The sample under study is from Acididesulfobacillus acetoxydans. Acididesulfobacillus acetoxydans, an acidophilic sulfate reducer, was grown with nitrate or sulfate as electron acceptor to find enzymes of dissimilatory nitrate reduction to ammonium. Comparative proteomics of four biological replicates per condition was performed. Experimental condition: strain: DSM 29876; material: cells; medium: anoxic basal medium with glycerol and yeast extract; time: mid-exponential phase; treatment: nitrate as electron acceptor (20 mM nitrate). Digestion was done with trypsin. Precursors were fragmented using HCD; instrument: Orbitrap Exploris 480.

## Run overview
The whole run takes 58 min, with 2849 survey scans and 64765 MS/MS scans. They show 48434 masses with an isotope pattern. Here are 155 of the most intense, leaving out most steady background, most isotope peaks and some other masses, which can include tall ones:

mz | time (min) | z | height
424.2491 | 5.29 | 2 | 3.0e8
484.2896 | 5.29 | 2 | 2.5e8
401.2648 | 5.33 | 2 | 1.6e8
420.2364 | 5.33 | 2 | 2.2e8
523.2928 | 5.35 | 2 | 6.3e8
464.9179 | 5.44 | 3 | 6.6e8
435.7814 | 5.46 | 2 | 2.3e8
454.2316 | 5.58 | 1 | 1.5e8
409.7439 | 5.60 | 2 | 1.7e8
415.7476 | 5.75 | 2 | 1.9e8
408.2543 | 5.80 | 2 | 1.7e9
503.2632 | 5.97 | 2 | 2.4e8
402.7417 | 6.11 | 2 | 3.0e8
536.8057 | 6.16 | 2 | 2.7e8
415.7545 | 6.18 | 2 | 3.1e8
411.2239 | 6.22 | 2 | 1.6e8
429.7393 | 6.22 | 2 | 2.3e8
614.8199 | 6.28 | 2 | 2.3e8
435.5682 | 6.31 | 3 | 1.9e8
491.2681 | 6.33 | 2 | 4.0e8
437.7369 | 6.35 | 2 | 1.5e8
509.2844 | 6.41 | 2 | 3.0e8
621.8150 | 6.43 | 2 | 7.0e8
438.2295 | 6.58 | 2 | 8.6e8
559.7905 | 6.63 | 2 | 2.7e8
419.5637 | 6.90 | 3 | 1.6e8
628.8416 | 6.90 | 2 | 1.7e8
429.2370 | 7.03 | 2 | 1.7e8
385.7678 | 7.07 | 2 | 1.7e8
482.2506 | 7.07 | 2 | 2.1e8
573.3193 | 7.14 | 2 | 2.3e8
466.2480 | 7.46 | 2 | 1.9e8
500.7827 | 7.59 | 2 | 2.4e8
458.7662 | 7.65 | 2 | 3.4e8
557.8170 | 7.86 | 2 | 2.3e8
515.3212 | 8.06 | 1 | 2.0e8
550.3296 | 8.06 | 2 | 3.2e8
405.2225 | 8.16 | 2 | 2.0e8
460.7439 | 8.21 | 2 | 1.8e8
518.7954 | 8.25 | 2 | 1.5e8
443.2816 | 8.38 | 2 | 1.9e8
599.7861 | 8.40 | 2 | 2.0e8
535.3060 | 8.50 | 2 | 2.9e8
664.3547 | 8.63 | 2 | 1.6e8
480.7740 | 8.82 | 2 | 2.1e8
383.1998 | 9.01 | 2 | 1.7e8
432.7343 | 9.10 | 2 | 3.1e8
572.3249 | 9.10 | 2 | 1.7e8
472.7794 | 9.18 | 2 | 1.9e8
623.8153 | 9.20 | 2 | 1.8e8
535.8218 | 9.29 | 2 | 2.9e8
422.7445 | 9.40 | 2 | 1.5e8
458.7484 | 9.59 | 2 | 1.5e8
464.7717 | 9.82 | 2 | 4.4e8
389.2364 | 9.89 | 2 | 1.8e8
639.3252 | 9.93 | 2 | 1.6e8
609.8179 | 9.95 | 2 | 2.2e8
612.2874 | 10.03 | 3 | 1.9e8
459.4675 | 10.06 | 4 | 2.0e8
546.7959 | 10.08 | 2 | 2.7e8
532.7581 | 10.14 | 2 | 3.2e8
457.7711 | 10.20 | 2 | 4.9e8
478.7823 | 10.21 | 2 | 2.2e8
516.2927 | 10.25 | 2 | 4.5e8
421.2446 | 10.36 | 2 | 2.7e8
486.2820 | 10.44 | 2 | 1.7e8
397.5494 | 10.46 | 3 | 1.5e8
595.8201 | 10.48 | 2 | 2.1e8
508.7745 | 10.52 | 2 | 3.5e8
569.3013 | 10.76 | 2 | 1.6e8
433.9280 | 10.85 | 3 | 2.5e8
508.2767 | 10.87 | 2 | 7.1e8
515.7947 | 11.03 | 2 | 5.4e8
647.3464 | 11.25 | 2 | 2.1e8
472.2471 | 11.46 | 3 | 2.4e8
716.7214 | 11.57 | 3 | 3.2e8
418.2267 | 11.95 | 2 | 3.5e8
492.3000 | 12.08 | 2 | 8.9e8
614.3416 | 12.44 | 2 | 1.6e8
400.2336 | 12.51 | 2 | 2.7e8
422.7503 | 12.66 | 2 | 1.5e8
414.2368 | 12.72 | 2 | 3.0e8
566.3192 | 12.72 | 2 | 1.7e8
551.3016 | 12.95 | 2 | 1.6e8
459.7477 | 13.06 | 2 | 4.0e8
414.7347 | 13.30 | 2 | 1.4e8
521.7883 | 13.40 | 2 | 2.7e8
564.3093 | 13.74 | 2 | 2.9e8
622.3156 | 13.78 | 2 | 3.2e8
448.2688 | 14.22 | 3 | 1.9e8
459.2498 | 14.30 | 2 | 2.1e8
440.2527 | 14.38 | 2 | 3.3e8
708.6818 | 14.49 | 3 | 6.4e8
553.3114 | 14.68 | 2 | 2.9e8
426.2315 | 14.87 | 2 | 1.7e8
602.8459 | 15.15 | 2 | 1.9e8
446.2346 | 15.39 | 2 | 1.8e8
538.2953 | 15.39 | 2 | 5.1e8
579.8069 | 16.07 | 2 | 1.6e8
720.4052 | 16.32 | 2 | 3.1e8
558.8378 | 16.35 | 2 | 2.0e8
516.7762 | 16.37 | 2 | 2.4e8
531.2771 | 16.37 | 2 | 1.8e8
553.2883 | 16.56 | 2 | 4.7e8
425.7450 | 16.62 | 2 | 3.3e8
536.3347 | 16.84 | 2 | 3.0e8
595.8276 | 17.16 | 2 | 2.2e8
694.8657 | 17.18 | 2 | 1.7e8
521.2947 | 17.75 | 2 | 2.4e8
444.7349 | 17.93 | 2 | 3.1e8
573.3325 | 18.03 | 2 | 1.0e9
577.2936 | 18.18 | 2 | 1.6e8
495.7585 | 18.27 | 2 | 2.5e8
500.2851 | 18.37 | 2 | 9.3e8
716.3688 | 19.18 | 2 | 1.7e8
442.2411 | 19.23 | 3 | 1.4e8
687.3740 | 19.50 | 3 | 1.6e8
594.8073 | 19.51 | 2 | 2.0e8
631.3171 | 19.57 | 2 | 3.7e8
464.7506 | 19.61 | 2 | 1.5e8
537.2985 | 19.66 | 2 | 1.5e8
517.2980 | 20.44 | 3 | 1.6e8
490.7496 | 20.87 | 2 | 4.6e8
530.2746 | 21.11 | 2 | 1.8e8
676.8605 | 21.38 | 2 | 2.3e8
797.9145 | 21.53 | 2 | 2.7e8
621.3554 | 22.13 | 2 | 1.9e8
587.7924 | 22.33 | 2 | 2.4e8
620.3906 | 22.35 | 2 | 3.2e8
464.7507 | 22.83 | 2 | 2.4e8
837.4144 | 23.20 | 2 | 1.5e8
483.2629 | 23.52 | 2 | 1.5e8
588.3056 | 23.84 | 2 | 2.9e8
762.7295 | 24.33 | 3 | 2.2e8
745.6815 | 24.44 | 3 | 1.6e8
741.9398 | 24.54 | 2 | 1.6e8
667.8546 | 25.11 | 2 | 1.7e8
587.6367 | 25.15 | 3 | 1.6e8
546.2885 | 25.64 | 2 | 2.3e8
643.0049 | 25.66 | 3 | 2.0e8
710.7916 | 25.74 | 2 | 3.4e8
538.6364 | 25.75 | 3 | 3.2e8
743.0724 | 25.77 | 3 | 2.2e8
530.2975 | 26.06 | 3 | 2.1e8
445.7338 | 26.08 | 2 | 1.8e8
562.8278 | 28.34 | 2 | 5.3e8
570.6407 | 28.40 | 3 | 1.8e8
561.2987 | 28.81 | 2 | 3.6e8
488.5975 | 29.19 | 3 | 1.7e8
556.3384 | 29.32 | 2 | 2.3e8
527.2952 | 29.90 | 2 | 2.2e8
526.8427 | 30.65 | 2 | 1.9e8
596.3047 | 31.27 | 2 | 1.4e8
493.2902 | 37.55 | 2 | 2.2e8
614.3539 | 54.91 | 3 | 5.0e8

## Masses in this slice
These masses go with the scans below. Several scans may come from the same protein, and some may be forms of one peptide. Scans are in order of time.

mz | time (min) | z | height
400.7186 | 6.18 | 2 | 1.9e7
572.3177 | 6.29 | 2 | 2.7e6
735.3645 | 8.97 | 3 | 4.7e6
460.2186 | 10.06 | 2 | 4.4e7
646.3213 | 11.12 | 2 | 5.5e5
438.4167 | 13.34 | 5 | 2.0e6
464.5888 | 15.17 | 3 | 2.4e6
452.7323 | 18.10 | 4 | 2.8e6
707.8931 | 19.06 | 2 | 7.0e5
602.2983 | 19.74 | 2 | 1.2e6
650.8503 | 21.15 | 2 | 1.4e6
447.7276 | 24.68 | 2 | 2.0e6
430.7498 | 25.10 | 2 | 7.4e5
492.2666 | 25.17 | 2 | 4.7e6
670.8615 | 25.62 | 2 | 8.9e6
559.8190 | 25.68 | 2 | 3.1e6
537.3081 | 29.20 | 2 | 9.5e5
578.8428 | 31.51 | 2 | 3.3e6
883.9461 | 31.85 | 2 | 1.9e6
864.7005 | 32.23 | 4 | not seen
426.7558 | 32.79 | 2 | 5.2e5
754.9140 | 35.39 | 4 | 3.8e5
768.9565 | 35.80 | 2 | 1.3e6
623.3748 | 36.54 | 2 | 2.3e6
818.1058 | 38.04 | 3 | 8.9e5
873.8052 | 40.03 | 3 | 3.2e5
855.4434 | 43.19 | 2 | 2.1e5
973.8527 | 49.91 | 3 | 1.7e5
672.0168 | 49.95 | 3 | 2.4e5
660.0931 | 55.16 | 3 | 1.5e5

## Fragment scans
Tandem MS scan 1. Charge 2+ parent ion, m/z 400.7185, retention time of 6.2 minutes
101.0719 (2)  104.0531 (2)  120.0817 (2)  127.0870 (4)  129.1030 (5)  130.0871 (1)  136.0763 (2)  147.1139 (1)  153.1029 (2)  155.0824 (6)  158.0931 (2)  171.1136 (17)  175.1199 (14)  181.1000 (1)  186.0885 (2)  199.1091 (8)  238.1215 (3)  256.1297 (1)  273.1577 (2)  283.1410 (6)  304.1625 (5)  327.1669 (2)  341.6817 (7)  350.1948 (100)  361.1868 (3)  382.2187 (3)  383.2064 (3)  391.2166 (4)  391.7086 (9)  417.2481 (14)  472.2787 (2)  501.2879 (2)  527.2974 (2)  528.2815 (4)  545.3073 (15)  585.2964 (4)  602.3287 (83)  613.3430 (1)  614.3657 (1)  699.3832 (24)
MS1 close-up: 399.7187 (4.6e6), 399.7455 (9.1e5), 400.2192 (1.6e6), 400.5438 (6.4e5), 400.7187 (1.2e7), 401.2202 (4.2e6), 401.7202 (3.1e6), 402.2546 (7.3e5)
Peak assignments: y6++ (350.1948); y5 (602.3287); y6 (699.3832); a2 (171.1136); y4 (545.3073); y3 (417.2481); y1 (175.1199); b2 (199.1091); y6-NH3++ (341.6817); internal PG (155.0824); internal PGQ (283.1410); y2 (304.1625); y5-NH3 (585.2964); internal PG-CO (127.0870); y4-NH3 (528.2815); b3-H2O (238.1215); internal GQ (186.0885); y4++ (273.1577); imm(Q) (101.0719); y1-NH3 (158.0931); y4-H2O (527.2974); b3 (256.1297); b2-H2O (181.1000)
Best hit: TPGQIER - 99%

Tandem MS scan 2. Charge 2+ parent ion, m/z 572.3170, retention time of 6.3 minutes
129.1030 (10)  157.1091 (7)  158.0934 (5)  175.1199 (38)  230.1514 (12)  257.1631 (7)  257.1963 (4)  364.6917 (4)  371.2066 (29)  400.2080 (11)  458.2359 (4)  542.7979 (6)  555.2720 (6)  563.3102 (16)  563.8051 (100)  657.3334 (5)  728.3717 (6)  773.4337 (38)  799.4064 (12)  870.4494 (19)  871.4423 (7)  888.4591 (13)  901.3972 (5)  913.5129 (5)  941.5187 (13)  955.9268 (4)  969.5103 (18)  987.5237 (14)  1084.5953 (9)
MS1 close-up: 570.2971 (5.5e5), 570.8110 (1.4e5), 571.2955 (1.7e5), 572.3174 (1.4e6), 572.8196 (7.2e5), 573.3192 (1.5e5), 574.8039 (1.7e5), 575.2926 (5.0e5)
Peak assignments: precursor-NH3++ (563.8051); y8 (773.4337); y1 (175.1199); b3 (371.2066); b9 (870.4494); b10 (969.5103); precursor-H2O++ (563.3102); y10 (987.5237); a10 (941.5187); y9 (888.4591); b8 (799.4064); b8++ (400.2080); y9-NH3 (871.4423); y1-H2O (157.1091); y2-NH3 (257.1631); b7 (728.3717); b6 (657.3334); y1-NH3 (158.0934); b4 (458.2359); b7++ (364.6917)
Best hit: RVDSQAAAAVR - 99%

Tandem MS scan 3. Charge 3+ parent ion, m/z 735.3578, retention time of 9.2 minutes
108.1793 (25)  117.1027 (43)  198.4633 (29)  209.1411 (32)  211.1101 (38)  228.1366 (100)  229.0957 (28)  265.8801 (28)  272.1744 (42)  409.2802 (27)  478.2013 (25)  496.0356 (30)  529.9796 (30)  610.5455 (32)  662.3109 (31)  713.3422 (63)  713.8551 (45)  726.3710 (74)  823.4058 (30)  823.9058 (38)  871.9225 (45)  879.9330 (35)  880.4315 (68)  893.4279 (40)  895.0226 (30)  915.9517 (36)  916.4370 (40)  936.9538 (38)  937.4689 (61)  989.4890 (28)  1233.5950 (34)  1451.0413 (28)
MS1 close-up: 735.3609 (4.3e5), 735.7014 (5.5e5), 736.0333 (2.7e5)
Peak assignments: none
Best hit: unidentified

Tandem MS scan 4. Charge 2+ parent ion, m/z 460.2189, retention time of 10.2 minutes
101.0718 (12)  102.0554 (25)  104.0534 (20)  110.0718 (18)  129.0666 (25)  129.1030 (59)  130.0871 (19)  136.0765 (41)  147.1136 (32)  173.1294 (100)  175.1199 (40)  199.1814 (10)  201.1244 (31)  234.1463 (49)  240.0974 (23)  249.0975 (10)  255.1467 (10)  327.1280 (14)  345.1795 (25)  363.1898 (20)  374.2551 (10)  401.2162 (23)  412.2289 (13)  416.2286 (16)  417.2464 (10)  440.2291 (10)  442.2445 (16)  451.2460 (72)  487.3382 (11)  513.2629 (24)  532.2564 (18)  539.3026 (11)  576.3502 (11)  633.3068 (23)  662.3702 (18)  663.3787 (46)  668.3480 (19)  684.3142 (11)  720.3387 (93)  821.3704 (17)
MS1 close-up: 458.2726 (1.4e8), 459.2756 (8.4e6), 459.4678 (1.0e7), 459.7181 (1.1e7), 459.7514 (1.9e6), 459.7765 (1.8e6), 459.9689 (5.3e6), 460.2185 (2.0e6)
Peak assignments: none
Best hit: unassigned

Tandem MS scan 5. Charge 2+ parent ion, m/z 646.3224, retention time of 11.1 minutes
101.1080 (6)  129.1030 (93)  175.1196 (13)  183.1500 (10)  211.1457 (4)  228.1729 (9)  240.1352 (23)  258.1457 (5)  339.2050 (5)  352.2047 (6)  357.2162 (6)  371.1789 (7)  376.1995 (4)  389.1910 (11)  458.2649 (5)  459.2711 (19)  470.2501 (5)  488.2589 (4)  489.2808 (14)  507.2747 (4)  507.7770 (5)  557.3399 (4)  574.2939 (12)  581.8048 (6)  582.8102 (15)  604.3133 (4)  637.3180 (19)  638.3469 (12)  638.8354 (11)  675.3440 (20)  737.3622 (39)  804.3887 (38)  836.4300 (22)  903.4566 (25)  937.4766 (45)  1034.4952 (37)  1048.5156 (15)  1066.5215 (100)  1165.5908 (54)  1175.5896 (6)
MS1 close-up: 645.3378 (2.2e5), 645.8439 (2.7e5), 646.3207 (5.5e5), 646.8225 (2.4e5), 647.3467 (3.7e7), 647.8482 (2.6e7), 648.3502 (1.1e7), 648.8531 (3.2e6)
Peak assignments: y8 (804.3887); y10 (1034.4952); y9 (903.4566); b2-H2O (240.1352); y7 (675.3440); precursor-H2O++ (637.3180); y5 (489.2808); y1 (175.1196); b3 (389.1910); b3-H2O (371.1789); imm(K) (101.1080); y11++ (581.8048); b2 (258.1457); b4-H2O (470.2501); b4 (488.2589); y6 (604.3133); y4 (376.1995)
Best hit: EKMVEADLGGSR - 99%

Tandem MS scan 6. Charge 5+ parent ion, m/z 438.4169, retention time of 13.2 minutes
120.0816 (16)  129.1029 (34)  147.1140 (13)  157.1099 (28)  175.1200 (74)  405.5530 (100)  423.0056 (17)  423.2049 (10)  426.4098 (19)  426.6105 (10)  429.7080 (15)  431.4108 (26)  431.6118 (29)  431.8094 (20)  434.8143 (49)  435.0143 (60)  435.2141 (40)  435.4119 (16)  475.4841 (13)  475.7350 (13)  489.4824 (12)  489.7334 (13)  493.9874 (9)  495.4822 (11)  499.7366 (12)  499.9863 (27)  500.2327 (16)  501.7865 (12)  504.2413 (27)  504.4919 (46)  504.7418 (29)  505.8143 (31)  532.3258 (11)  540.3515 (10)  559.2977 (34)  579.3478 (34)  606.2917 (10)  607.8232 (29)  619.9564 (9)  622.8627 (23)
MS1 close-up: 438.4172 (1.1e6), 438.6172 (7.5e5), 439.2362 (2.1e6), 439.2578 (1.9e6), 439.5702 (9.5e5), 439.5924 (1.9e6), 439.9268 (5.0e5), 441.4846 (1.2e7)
Peak assignments: none
Best hit: no reliable match

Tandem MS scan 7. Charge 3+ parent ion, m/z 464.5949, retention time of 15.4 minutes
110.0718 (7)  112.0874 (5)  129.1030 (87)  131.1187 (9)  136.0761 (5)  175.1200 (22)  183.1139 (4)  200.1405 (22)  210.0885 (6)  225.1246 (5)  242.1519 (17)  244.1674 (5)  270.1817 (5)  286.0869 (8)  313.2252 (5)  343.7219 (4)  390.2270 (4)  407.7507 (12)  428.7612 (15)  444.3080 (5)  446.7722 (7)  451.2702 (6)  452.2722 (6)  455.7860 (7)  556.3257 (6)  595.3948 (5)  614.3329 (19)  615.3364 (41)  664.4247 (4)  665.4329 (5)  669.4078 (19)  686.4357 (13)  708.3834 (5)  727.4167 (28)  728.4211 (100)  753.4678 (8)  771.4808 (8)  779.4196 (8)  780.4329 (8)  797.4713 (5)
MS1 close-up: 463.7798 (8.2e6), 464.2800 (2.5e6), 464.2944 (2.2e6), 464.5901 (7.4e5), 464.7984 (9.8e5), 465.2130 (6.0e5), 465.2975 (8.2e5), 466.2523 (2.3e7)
Peak assignments: y1 (175.1200); b5 (669.4078); b6-NH3 (780.4329); b6 (797.4713); imm(R-NH3) (112.0874)
Best hit: DLRKRQGEFSR - 40% or LVHSGDTSPLLPR - 15% or other - 45%
More than one peptide fits the precursor and some of the fragments.

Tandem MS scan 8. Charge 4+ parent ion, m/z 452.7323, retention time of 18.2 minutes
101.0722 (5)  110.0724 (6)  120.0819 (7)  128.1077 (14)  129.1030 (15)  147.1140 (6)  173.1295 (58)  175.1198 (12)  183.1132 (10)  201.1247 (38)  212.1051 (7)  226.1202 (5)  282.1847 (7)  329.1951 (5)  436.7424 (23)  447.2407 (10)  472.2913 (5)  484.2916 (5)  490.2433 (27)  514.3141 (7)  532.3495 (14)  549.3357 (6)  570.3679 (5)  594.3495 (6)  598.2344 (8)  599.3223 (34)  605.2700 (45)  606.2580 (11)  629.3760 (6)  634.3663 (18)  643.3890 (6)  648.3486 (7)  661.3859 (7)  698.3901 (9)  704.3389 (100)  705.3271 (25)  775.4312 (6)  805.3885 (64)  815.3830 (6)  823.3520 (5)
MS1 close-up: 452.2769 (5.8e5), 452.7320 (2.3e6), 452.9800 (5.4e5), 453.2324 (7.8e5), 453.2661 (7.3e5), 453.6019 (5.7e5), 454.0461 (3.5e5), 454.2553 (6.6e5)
Peak assignments: y8++ (436.7424); y1 (175.1198); y12+++ (447.2407); b5 (598.2344); y5 (514.3141); y6 (661.3859); imm(F) (120.0819); imm(H) (110.0724); y7 (775.4312); imm(Q) (101.0722); y3 (329.1951); b7 (823.3520)
Best hit: AMHEEPQIPNFGKPGR - 90%
Likely co-fragmented peptide: RIDVDVQTGKVK, 3+, precursor 453.27. Ions: y1 (147.1140); b4 (484.2916); y5 (532.3495); b5 (599.3223); b6 (698.3901)

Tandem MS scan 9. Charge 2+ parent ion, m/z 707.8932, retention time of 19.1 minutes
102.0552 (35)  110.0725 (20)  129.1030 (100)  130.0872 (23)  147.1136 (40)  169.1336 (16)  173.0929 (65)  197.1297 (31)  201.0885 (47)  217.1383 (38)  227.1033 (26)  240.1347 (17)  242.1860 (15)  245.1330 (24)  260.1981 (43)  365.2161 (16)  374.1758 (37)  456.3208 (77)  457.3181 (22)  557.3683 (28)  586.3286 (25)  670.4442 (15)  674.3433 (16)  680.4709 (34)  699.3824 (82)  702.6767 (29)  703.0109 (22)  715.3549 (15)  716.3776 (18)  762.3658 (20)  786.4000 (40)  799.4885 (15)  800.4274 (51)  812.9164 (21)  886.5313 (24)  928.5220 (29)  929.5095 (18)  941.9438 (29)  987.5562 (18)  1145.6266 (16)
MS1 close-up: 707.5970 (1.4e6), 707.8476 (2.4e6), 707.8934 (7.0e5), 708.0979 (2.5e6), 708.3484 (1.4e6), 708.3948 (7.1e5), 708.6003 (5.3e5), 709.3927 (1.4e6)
Peak assignments: y6 (699.3824); y7 (800.4274); a2 (217.1383); b3 (374.1758); imm(E) (102.0552); y8 (928.5220); b2 (245.1330)
Best hit: MIELKTPGQIER - 90%

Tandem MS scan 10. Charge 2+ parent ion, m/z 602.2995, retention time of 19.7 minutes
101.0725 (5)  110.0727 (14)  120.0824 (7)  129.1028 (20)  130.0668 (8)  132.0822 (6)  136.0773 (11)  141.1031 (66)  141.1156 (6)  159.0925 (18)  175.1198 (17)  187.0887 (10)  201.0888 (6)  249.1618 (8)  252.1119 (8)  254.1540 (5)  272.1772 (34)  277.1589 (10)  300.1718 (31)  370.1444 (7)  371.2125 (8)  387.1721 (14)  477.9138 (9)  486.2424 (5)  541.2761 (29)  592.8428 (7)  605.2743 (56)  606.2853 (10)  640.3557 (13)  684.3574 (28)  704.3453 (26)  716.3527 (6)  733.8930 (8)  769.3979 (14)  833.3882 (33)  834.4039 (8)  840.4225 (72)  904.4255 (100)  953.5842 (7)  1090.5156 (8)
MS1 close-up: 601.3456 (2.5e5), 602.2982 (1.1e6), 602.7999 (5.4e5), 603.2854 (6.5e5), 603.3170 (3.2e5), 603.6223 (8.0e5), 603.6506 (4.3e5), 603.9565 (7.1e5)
Peak assignments: y8 (904.4255); y8-CH4SO (840.4225); y5 (605.2743); a2 (272.1772); y7 (833.3882); b2 (300.1718); y5-CH4SO (541.2761); y6 (704.3453); imm(W) (159.0925); y1 (175.1198); internal WAE (387.1721); y9 (1090.5156); b3 (371.2125); internal AE (201.0888)
Best hit: IWAEVPM(ox)GER - 99%

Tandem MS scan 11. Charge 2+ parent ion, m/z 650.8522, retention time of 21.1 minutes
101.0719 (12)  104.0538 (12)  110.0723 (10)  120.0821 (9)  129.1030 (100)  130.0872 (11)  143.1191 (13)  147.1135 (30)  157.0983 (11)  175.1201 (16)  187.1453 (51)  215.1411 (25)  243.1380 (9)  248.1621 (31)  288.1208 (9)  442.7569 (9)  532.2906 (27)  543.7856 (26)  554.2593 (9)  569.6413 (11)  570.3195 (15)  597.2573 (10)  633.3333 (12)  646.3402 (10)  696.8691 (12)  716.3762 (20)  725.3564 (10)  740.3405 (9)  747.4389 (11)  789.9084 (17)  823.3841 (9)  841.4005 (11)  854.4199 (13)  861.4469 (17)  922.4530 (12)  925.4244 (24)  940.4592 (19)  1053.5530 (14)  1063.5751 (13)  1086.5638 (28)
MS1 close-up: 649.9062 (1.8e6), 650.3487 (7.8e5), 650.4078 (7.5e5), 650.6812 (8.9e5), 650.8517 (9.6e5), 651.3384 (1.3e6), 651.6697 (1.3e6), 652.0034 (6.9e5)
Peak assignments: y1-H2O (129.1030); a2 (187.1453); y2 (248.1621); y1 (147.1135); y9 (1086.5638); y9++ (543.7856); b2 (215.1411); b8 (940.4592); b9 (1053.5530); b8-H2O (922.4530); y1-NH3 (130.0872); y6 (747.4389); imm(H) (110.0723); b7-H2O (823.3841); b5 (554.2593); b6 (740.3405); y7++ (442.7569)
Best hit: TLSDHWTVITK - 99%

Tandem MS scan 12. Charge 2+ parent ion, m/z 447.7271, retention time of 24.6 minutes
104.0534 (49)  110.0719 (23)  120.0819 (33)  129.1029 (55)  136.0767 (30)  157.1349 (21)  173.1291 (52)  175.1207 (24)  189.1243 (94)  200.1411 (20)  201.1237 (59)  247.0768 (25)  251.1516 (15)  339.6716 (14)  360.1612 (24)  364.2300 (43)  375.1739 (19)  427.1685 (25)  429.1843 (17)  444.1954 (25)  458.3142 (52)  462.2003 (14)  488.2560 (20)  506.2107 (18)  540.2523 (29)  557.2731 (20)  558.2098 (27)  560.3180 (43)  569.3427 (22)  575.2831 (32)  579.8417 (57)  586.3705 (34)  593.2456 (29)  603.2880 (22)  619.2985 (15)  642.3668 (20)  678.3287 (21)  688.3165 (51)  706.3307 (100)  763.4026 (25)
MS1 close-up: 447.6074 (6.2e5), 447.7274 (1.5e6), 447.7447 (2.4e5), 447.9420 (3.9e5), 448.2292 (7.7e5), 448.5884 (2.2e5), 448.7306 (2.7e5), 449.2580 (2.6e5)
Peak assignments: b6 (706.3307); y2 (189.1243); b6-H2O (688.3165); imm(M) (104.0534); y7 (763.4026); internal DML (360.1612); internal KDML (488.2560); b3 (375.1739); b4 (506.2107); b5 (619.2985)
Best hit: MKDMLSLG - 99%

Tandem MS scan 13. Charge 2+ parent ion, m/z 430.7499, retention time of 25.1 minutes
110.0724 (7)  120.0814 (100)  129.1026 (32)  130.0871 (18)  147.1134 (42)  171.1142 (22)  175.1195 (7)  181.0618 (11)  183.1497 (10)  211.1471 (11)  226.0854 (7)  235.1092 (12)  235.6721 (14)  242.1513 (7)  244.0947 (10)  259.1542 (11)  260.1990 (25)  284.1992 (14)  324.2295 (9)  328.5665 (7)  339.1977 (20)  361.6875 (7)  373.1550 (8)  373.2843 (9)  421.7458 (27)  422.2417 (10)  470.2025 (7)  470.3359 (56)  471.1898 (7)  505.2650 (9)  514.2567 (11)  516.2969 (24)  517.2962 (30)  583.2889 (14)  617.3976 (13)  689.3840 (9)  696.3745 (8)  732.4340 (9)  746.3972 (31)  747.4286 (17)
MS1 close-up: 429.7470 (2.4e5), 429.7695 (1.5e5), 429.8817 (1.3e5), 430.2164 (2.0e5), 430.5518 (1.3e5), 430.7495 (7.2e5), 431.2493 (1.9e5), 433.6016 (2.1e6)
Peak assignments: imm(F) (120.0814); y4 (470.3359); y1 (147.1134); y1-H2O (129.1026); precursor-H2O++ (421.7458); y2 (260.1990); y1-NH3 (130.0871); y4++ (235.6721); b5-H2O (583.2889); internal PL (211.1471); internal PL-CO (183.1497); precursor-NH3++ (422.2417); b2 (244.0947); y3 (373.2843); y6 (732.4340); internal PLL (324.2295); b3-H2O (373.1550); b6-H2O (696.3745); b4-H2O (470.2025); b2-H2O (226.0854); b4-NH3 (471.1898)
Best hit: QDFPLLK - 99%

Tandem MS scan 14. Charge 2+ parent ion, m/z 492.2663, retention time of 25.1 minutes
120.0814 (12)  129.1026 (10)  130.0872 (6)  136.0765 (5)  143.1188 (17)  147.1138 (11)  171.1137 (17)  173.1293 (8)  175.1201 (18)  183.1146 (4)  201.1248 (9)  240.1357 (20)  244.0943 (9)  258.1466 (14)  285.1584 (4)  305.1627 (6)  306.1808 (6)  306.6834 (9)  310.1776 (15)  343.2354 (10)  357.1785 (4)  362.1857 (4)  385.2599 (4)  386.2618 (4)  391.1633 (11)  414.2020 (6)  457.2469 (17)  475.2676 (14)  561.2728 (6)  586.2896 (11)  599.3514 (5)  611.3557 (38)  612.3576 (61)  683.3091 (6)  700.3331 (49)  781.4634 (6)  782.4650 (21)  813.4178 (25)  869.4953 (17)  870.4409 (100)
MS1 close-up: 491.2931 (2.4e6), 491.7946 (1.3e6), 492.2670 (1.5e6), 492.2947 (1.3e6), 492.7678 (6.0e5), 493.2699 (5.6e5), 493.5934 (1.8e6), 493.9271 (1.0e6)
Peak assignments: y7 (870.4409); y5 (700.3331); y6 (813.4178); b2 (171.1137); y3 (457.2469); a2 (143.1188); y2 (310.1776); imm(F) (120.0814); y1 (147.1138); y4 (586.2896); internal NEF (391.1633); y1-H2O (129.1026); internal NE (244.0943); internal GINE (414.2020); y1-NH3 (130.0872); y5-NH3 (683.3091); imm(Y) (136.0765); internal GIN (285.1584); internal INE (357.1785)
Best hit: LGINEFYK - 99%
Likely co-fragmented peptide: LSGLPELPR, 2+, precursor 491.29. Ions: y1 (175.1201); b2 (201.1248); b3 (258.1466); y3 (385.2599); y5 (611.3557); y7 (781.4634)

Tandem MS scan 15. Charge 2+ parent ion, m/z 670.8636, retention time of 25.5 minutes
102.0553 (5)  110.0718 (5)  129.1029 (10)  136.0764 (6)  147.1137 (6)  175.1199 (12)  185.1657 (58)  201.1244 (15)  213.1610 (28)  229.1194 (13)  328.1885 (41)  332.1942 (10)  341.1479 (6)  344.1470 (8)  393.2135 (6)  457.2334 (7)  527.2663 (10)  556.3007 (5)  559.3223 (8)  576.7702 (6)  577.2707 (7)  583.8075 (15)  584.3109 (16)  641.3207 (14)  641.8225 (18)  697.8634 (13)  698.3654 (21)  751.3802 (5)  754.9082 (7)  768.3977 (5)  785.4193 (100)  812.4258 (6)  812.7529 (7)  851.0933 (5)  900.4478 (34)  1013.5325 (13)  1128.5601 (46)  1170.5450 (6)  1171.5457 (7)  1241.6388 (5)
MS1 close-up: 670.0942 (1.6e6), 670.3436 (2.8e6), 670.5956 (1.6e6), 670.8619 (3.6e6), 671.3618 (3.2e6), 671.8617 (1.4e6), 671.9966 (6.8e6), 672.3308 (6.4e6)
Peak assignments: y7 (785.4193); a2 (185.1657); y10 (1128.5601); b3 (328.1885); y8 (900.4478); b2 (213.1610); internal LD-CO (201.1244); y9 (1013.5325); internal LD (229.1194); y3 (332.1942); y1-H2O (129.1029); y5 (559.3223); internal DLD (344.1470); internal LDLD (457.2334); y1 (147.1137); y7++ (393.2135); internal PEN (341.1479); y7-NH3 (768.3977); imm(E) (102.0553); b5 (556.3007); y11 (1241.6388)
Best hit: VLDLDPENIGQK - 99%

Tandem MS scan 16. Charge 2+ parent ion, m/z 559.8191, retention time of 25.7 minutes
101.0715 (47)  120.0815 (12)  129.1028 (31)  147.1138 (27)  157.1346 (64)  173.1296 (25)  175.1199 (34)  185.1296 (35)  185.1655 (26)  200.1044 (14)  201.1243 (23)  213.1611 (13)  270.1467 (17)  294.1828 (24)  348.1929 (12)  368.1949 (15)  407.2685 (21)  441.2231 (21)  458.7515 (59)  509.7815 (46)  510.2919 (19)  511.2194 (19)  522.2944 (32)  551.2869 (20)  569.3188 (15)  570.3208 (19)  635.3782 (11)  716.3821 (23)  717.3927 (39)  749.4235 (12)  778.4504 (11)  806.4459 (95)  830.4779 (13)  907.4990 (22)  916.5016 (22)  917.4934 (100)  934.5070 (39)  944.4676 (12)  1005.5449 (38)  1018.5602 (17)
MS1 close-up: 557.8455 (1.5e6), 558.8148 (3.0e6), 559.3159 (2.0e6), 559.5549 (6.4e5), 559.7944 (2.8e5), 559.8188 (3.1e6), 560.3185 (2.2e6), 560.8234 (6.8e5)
Peak assignments: y7 (806.4459); a2 (157.1346); y8-H2O++ (458.7515); imm(Q) (101.0715); y8 (934.5070); y9 (1005.5449); b2 (185.1296); y4 (522.2944); y1-H2O (129.1028); y1 (147.1138); y2 (294.1828); y8-H2O (916.5016); y3 (407.2685); internal AQ (200.1044); imm(F) (120.0815); y6 (749.4235); y5 (635.3782)
Best hit: LAQGNIDLFK - 99%

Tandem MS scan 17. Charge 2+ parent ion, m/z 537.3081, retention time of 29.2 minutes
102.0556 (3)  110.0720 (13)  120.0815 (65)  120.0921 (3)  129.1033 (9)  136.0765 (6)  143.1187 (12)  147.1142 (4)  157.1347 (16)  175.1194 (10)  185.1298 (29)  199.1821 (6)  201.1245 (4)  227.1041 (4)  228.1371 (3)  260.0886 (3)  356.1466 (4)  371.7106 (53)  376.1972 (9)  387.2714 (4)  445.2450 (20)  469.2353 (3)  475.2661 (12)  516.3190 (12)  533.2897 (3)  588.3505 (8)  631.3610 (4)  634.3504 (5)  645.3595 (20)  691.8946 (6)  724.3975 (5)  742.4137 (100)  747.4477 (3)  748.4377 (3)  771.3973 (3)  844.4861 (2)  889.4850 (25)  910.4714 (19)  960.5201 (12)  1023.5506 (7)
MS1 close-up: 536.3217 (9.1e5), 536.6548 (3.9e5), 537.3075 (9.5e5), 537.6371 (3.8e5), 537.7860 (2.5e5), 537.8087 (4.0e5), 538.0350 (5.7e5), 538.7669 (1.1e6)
Peak assignments: y6 (742.4137); imm(F) (120.0815); y6++ (371.7106); b2 (185.1298); y7 (889.4850); y5 (645.3595); y7++ (445.2450); a2 (157.1347); y8 (960.5201); y4 (516.3190); y1 (175.1194); y6-H2O (724.3975); internal PE (227.1041); y3 (387.2714); internal PEE (356.1466); imm(E) (102.0556); internal PEEL (469.2353)
Best hit: LAFPEELVR - 99%
Likely co-fragmented peptide: RPELVEADIIVSGGR, 3+, precursor 537.64. Ions: y4 (376.1972); y5 (475.2661); y6 (588.3505); b8 (910.4714); b9 (1023.5506)

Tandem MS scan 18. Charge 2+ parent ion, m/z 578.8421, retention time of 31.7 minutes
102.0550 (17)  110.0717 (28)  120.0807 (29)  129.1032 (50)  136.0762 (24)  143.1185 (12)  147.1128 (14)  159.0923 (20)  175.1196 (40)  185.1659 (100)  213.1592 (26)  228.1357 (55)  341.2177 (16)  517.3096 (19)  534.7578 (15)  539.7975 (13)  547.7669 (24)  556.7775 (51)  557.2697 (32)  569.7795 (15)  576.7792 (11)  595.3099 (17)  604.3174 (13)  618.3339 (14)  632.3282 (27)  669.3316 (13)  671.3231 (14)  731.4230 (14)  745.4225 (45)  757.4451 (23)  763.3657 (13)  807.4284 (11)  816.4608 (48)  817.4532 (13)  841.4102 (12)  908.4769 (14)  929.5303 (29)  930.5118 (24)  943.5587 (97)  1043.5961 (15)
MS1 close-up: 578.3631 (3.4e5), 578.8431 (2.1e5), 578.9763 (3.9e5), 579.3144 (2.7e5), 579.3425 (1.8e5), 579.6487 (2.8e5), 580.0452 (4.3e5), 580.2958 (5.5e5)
Peak assignments: b2 (228.1357); y8 (816.4608); y7 (745.4225); y1 (175.1196); y9 (929.5303); y6 (632.3282); y5 (517.3096); b3 (341.2177); y10 (1043.5961)
Best hit: LNLALDALTGR - 99%

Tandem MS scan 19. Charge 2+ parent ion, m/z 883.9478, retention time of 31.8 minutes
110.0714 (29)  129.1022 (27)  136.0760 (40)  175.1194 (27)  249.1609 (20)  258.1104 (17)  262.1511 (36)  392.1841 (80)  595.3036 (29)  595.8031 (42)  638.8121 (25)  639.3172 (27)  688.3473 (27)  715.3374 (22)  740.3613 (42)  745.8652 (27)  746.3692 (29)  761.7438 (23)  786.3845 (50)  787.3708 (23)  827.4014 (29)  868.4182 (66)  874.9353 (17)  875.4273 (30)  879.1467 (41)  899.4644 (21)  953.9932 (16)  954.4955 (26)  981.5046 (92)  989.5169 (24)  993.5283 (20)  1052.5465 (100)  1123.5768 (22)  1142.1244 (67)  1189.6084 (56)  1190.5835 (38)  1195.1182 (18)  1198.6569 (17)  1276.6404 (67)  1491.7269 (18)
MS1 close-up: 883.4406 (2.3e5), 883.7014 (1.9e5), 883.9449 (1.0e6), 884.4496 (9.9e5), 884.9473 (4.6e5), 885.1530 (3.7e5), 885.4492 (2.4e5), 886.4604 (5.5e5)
Peak assignments: y9 (1052.5465); y8 (981.5046); b3 (392.1841); y11 (1276.6404); y7 (868.4182); y10 (1189.6084); b7 (786.3845); y10++ 13C (595.8031); y6 (740.3613); imm(Y) (136.0760); y2 (262.1511); precursor-NH3++ (875.4273); y10++ (595.3036); y13++ 13C (746.3692); imm(H) (110.0714); y14++ (827.4014); y13++ (745.8652); y12++ (688.3473); y1 (175.1194); b11++ (639.3172); y11++ (638.8121); b6 (715.3374); b8 (899.4644); a2 (249.1609); precursor-H2O++ (874.9353)
Best hit: LYDVSHAIQSYVESR - 99%

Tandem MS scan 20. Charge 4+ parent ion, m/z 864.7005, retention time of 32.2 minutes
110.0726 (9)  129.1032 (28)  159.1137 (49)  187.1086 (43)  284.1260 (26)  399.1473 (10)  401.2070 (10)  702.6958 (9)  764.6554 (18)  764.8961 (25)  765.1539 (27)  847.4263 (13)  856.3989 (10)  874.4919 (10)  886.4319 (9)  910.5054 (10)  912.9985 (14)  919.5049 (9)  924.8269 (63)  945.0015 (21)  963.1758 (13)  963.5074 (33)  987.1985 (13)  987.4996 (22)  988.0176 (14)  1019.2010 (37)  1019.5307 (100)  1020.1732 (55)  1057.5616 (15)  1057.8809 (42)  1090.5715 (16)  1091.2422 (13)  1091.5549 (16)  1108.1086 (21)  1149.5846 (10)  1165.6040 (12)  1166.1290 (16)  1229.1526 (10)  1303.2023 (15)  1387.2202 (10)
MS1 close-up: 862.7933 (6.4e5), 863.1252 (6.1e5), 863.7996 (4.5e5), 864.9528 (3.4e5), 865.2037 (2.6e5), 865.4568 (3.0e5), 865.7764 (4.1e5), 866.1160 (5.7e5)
Peak assignments: y27+++ 13C (1019.5307); y24+++ (924.8269); a2 (159.1137); b2 (187.1086); y27+++ (1019.2010); y25+++ 13C (963.5074); internal DPA (284.1260); y8 (987.4996); y19++ (1108.1086); y16++ (945.0015); y29+++ (1090.5715); y28+++ (1057.5616); y25+++ (963.1758); y21++ (1229.1526); b4 (401.2070)
Best hit: SVVDPADPAFQNPTKPVGPFFTREQAEELIR - 90%

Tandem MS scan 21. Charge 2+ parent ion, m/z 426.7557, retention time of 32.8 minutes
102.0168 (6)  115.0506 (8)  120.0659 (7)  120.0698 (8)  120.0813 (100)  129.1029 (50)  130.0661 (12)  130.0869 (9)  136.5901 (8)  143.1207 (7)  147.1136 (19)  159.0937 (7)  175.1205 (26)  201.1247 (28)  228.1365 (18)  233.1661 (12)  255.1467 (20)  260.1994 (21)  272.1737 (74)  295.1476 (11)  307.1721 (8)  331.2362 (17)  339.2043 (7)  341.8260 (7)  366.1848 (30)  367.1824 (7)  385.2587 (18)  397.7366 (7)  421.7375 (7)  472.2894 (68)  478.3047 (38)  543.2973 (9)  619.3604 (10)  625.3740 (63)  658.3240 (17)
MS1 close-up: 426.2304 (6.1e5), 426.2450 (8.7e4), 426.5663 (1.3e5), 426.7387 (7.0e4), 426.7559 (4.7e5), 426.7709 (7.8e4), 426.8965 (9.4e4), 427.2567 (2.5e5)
Peak assignments: imm(F) (120.0813); y5 (625.3740); y1-H2O (129.1029); y4 (478.3047); internal FFA (366.1848); y2 (260.1994); y1 (147.1136); b3 (228.1365); y3 (331.2362); y1-NH3 (130.0869); b2 (115.0506)
Best hit: GGLFFALK - 99%
Likely co-fragmented peptide: DLKWDFSIPR, 3+, precursor 426.23. Ions: y1 (175.1205); y2 (272.1737); y3 (385.2587); y4 (472.2894); b4 (543.2973); y5 (619.3604); b5 (658.3240)

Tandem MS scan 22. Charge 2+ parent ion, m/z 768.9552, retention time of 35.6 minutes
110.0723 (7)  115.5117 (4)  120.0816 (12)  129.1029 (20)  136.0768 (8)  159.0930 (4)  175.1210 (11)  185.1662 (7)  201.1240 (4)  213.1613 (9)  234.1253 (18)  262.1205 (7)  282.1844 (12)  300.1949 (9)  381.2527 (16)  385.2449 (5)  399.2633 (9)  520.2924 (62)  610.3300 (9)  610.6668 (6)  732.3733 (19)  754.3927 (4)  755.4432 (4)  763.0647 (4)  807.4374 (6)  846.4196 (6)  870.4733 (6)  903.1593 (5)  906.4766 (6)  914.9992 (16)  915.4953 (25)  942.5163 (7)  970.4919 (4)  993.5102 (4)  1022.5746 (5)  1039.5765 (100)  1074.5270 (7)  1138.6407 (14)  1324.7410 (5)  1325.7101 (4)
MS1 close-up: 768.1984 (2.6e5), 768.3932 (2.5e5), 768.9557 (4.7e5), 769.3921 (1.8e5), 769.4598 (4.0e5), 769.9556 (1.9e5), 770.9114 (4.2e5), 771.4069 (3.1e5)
Peak assignments: y11 (1039.5765); y11++ (520.2924); b4-H2O (381.2527); y12 (1138.6407); b3-H2O (282.1844); y1 (175.1210); b2 (213.1613); b3 (300.1949); b4 (399.2633); a2 (185.1662); y10 (942.5163); y14 (1324.7410); internal LS (201.1240)
Best hit: VLSVVPPVMLAAAGGR - 90%

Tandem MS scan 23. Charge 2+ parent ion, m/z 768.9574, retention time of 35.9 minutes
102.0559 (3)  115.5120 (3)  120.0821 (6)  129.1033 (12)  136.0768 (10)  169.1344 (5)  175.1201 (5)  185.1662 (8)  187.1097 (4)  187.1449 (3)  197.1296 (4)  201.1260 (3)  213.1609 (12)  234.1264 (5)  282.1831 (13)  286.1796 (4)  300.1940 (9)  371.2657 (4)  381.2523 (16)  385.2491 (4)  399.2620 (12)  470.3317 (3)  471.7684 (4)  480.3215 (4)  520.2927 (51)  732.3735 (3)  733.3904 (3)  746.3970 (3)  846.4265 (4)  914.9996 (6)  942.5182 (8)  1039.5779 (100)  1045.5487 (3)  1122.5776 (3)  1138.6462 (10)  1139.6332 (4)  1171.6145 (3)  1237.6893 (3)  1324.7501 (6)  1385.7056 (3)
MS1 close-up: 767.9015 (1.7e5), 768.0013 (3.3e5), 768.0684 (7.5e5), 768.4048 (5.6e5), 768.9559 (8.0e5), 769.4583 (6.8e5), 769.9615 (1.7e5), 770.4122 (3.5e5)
Same precursor as scan 22 and at about the same time. Recurring here: scan 22's b3, b4, y1, y10, y11, y11++, y12 and y14.
Peak assignments: y11 (1039.5779); y11++ (520.2927); b4-H2O (381.2523); b3-H2O (282.1831); b4 (399.2620); b2 (213.1609); y12 (1138.6462); b3 (300.1940); a2 (185.1662); y10 (942.5182); y14 (1324.7501); y1 (175.1201); internal VP-CO (169.1344); b5-H2O (480.3215); a4 (371.2657); internal VP (197.1296); internal SV (187.1097); internal SVV (286.1796); y10++ (471.7684); y8 (746.3970); internal LS (201.1260)
Best hit: VLSVVPPVMLAAAGGR - 90%

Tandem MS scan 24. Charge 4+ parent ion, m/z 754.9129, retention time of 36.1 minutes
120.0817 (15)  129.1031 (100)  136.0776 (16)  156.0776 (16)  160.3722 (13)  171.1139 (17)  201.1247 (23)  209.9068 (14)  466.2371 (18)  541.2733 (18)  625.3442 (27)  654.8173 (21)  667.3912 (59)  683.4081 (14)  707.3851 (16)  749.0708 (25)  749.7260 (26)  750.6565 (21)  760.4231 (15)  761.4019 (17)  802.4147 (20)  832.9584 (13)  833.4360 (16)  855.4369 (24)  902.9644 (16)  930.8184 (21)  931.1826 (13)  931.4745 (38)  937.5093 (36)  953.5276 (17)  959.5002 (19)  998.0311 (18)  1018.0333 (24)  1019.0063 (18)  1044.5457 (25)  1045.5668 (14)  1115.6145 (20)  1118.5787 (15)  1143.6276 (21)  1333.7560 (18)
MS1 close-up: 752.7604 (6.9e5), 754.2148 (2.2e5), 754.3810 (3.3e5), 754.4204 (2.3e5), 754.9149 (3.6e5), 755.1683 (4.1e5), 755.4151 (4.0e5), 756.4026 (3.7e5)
Peak assignments: y12++ (667.3912); b8 (931.4745); y18++ (937.5093); y18+++ (625.3442); b9 (1044.5457); precursor-NH3++++ (750.6565); b10 (1143.6276); b8++ (466.2371); y12 (1333.7560); b16-H2O++ (833.4360); y14++ (760.4231); imm(F) (120.0817)
Best hit: QLRDGDFVIVPTGVGEPPTLLTALSHQR - 60% or other - 40%

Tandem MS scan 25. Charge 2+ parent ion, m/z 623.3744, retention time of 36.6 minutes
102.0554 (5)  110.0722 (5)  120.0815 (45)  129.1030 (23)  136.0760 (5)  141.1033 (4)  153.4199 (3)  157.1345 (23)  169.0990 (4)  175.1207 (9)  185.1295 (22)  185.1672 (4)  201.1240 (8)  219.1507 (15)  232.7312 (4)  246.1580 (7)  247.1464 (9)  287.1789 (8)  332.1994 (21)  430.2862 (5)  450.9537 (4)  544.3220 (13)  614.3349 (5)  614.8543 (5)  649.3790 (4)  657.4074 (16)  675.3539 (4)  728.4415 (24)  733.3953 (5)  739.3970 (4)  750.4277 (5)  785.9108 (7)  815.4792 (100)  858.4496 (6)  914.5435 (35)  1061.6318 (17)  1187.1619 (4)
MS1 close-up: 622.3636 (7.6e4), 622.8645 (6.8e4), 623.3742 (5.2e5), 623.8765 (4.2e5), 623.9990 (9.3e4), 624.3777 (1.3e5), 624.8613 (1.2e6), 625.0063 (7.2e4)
Peak assignments: y8 (815.4792); imm(F) (120.0815); y9 (914.5435); y7 (728.4415); a2 (157.1345); b2 (185.1295); b3 (332.1994); y10 (1061.6318); y6 (657.4074); internal FV-CO (219.1507); y5 (544.3220); y1 (175.1207); internal FV (247.1464); y2 (246.1580); precursor-NH3++ (614.8543); y4 (430.2862)
Best hit: ALFVSALNALAR - 99%

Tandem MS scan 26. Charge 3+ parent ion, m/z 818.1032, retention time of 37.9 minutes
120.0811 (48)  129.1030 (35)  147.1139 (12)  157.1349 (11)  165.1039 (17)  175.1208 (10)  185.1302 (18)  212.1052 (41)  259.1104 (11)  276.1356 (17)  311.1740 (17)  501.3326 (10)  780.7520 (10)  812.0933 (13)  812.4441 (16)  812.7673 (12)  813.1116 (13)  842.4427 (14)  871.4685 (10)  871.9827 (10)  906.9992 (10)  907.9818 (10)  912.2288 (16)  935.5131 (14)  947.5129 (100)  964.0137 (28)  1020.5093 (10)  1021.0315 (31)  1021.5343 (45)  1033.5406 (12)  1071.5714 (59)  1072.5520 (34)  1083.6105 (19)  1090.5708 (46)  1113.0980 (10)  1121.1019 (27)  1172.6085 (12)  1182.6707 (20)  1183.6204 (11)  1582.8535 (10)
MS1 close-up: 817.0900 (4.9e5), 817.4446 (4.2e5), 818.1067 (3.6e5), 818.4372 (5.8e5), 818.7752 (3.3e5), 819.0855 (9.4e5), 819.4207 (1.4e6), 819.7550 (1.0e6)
Peak assignments: y21++ (1071.5714); y20++ 13C (1021.5343); b2 (212.1052); y20++ (1021.0315); y19++ (964.0137); y22++ (1121.1019); b3 (311.1740); y18++ (935.5131); precursor-H2O+++ (812.0933); y4 (501.3326); y1 (175.1208); y17++ (906.9992)
Best hit: PNVTNGGAGESLALLLEEADLRGR - 90%

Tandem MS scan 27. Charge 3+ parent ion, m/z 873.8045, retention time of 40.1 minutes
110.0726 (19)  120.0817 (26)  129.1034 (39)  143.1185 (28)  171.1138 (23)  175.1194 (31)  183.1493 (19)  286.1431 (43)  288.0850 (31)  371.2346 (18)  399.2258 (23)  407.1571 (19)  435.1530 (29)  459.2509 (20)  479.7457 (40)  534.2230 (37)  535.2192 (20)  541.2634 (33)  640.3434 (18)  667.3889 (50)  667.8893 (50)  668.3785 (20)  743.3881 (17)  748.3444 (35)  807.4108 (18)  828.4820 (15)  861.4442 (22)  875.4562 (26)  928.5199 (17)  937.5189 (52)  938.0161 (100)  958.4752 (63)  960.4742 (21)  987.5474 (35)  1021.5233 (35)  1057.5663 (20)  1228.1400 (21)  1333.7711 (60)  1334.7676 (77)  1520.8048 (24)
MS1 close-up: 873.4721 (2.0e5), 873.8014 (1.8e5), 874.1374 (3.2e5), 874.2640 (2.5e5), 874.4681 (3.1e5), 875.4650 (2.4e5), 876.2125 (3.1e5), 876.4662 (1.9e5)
Peak assignments: y18++ 13C (938.0161); y12 13C (1334.7676); y12 (1333.7711); y18++ (937.5189); y12++ 13C (667.8893); y12++ (667.3889); internal VGE (286.1431); b5 (534.2230); internal PTGVGE (541.2634); y1 (175.1194); b3 (288.0850); b4 (435.1530); imm(F) (120.0817); a4 (407.1571); imm(H) (110.0726); y18-H2O++ (928.5199)
Best hit: DGDFVIVPTGVGEPPTLLTALSHQR - 90%

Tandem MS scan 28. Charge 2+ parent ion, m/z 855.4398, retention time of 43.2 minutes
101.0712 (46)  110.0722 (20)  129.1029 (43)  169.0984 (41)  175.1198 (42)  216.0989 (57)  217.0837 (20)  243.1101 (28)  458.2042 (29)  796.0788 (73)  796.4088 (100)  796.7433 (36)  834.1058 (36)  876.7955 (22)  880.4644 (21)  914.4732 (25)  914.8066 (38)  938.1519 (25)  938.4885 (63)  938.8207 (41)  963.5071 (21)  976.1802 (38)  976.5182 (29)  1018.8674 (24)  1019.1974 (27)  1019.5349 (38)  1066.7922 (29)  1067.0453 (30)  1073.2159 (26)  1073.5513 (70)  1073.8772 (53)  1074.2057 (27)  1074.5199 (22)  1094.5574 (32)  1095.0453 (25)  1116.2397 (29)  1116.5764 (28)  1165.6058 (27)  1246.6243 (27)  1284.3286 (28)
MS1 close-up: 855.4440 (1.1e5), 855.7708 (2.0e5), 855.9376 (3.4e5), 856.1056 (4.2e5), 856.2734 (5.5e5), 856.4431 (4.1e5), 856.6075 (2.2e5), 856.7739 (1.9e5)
Peak assignments: none
Best hit: no reliable match

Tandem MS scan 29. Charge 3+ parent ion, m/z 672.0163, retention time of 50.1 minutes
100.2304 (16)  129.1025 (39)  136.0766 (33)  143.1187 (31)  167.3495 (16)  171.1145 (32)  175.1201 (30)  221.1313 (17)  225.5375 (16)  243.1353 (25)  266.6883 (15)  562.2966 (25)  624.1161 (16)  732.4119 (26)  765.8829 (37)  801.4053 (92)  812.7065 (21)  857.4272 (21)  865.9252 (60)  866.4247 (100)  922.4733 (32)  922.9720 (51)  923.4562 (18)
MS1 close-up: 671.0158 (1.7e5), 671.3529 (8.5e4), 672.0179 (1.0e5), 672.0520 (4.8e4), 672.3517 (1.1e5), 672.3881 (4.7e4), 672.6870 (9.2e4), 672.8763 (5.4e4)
Peak assignments: y16++ 13C (866.4247); y15++ (801.4053); y16++ (865.9252); y17++ 13C (922.9720); y14++ (765.8829); imm(Y) (136.0766); y17++ (922.4733); b2 (171.1145); a2 (143.1187); y1 (175.1201); y7 (732.4119); internal LE (243.1353); y5 (562.2966); y16-NH3++ (857.4272)
Best hit: GLLEATEAALYQGISQATR with a sodium ion in place of a proton (+21.982 Da) (unlocalised) - 40% or other - 60%

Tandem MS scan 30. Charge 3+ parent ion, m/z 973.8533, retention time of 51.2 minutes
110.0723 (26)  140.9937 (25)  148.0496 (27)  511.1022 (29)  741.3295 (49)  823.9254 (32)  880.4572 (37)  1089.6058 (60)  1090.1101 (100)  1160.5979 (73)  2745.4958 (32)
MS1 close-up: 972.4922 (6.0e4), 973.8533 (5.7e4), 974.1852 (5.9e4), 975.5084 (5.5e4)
Peak assignments: y19++ (1090.1101); y10 (1160.5979); b6 (741.3295); b15++ (880.4572); b14++ (823.9254); imm(H) (110.0723)
Best hit: HNQVFDPPRELIQ(deam)AIPGVEFVELDR - 25% or HNQVFDPPRELIQAIPGVEFVELDR selected as M+1 - 25% or other - 50%
Deamidation and a 13C precursor both add about 1 Da.

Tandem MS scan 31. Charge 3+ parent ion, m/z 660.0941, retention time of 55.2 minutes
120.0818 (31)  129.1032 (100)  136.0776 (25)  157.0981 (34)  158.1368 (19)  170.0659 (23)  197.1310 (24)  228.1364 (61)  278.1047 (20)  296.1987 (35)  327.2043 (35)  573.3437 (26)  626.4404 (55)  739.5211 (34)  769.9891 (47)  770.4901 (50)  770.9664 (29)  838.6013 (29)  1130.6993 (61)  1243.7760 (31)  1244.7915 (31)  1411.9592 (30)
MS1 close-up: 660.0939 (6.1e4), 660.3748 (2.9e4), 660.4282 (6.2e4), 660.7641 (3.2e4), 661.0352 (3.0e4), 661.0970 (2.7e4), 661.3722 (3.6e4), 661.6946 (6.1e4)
Peak assignments: a2 (129.1032); y9 (1130.6993); b3 (228.1364); y5 (626.4404); y13++ 13C (770.4901); y13++ (769.9891); b4 (327.2043); internal PVV (296.1987); y6 (739.5211); b2 (157.0981); y10 (1243.7760); y7 (838.6013); imm(Y) (136.0776); internal PV (197.1310)
Best hit: GVAVLPVVLEYVLPLLKR - 99%

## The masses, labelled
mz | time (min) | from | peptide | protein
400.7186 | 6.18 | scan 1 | TPGQIER | map
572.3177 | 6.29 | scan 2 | RVDSQAAAAVR | Penicillin binding protein transpeptidase domain (A0A8S0WQV9)
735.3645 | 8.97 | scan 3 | not assigned | -
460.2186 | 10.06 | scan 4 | not assigned | -
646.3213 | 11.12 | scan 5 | EKMVEADLGGSR | Heavy-metal chelation domain protein (A0A8S0W6L2)
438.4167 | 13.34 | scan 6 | not assigned | -
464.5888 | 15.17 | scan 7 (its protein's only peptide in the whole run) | DLRKRQGEFSR (only a guess) | CGGC domain (A0A8S0X681), if the peptide is right (rests on one peptide)
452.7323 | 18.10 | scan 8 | AMHEEPQIPNFGKPGR | map
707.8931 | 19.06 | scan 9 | MIELKTPGQIER | map
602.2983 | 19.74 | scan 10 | IWAEVPM(ox)GER | 4Fe-4S ferredoxin-type, iron-sulphur binding domain protein (A0A8S0W6G6)
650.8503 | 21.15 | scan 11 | TLSDHWTVITK | map
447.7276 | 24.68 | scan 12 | MKDMLSLG | Uncharacterized protein (A0A8S0XC92)
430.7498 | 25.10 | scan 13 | QDFPLLK | Heavy-metal chelation domain protein (A0A8S0W6L2)
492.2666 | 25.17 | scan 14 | LGINEFYK | Penicillin binding protein transpeptidase domain (A0A8S0WQV9)
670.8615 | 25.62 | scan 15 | VLDLDPENIGQK | Heavy-metal chelation domain protein (A0A8S0W6L2)
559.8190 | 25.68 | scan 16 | LAQGNIDLFK | 4Fe-4S ferredoxin-type, iron-sulphur binding domain protein (A0A8S0W6G6)
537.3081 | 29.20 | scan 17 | LAFPEELVR | 4Fe-4S ferredoxin-type, iron-sulphur binding domain protein (A0A8S0W6G6)
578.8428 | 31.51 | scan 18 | LNLALDALTGR | kdpC
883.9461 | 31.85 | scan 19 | LYDVSHAIQSYVESR | map
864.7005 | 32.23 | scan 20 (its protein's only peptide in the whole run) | SVVDPADPAFQNPTKPVGPFFTREQAEELIR | Carbamate kinase (A0A8S0W7M9) (rests on one peptide)
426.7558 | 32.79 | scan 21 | GGLFFALK | rsmG
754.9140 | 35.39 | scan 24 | QLRDGDFVIVPTGVGEPPTLLTALSHQR (uncertain) | 4-hydroxybutyrate coenzyme A transferase (A0A8S0X752), if the peptide is right
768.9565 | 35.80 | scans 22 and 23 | VLSVVPPVMLAAAGGR | 2-hydroxyglutaryl-CoA dehydratase, D-component (A0A8S0WFN1)
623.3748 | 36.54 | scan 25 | ALFVSALNALAR | Heavy-metal chelation domain protein (A0A8S0W6L2)
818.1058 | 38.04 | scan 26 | PNVTNGGAGESLALLLEEADLRGR | 2-hydroxyglutaryl-CoA dehydratase, D-component (A0A8S0WFN1)
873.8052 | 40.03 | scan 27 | DGDFVIVPTGVGEPPTLLTALSHQR | 4-hydroxybutyrate coenzyme A transferase (A0A8S0X752)
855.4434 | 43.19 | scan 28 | not assigned | -
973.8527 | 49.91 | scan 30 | HNQVFDPPRELIQ(deam)AIPGVEFVELDR (only a guess) | 4Fe-4S ferredoxin-type, iron-sulphur binding domain protein (A0A8S0W6G6), if the peptide is right
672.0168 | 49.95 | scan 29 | GLLEATEAALYQGISQATR with a sodium ion in place of a proton (+21.982 Da) (unlocalised) (only a guess) | map, if the peptide is right
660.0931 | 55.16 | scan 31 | GVAVLPVVLEYVLPLLKR | rsmG

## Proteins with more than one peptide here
- Scans 1, 8, 9, 11 and 19: 5 peptides of Methionine aminopeptidase (map, A0A8S0VVW3). These scans cover residues 1-12, 143-157, 173-188 and 213-223 of its 248 residues. Scan 29 may belong here too.
- Scans 2 and 14: 2 peptides of Penicillin binding protein transpeptidase domain (DEACI_0195, A0A8S0WQV9). These scans cover residues 125-135 and 366-373 of its 685 residues.
- Scans 5, 13, 15 and 25: 4 peptides of Heavy-metal chelation domain protein (DEACI_0595, A0A8S0W6L2). These scans cover residues 47-53, 56-67, 97-108 and 165-176 of its 245 residues.
- Scans 10, 16 and 17: 3 peptides of 4Fe-4S ferredoxin-type, iron-sulphur binding domain protein (DEACI_0458, A0A8S0W6G6). These scans cover residues 208-217, 264-272 and 324-333 of its 390 residues. Scan 30 may belong here too.
- Scans 21 and 31: 2 peptides of Ribosomal RNA small subunit methyltransferase G (rsmG, A0A8S0Y1Q6). These scans cover residues 149-174 of its 239 residues.
- Scans 22, 23 and 26: 2 peptides of 2-hydroxyglutaryl-CoA dehydratase, D-component (DEACI_1855, A0A8S0WFN1). These scans cover residues 2-25 and 152-167 of its 416 residues.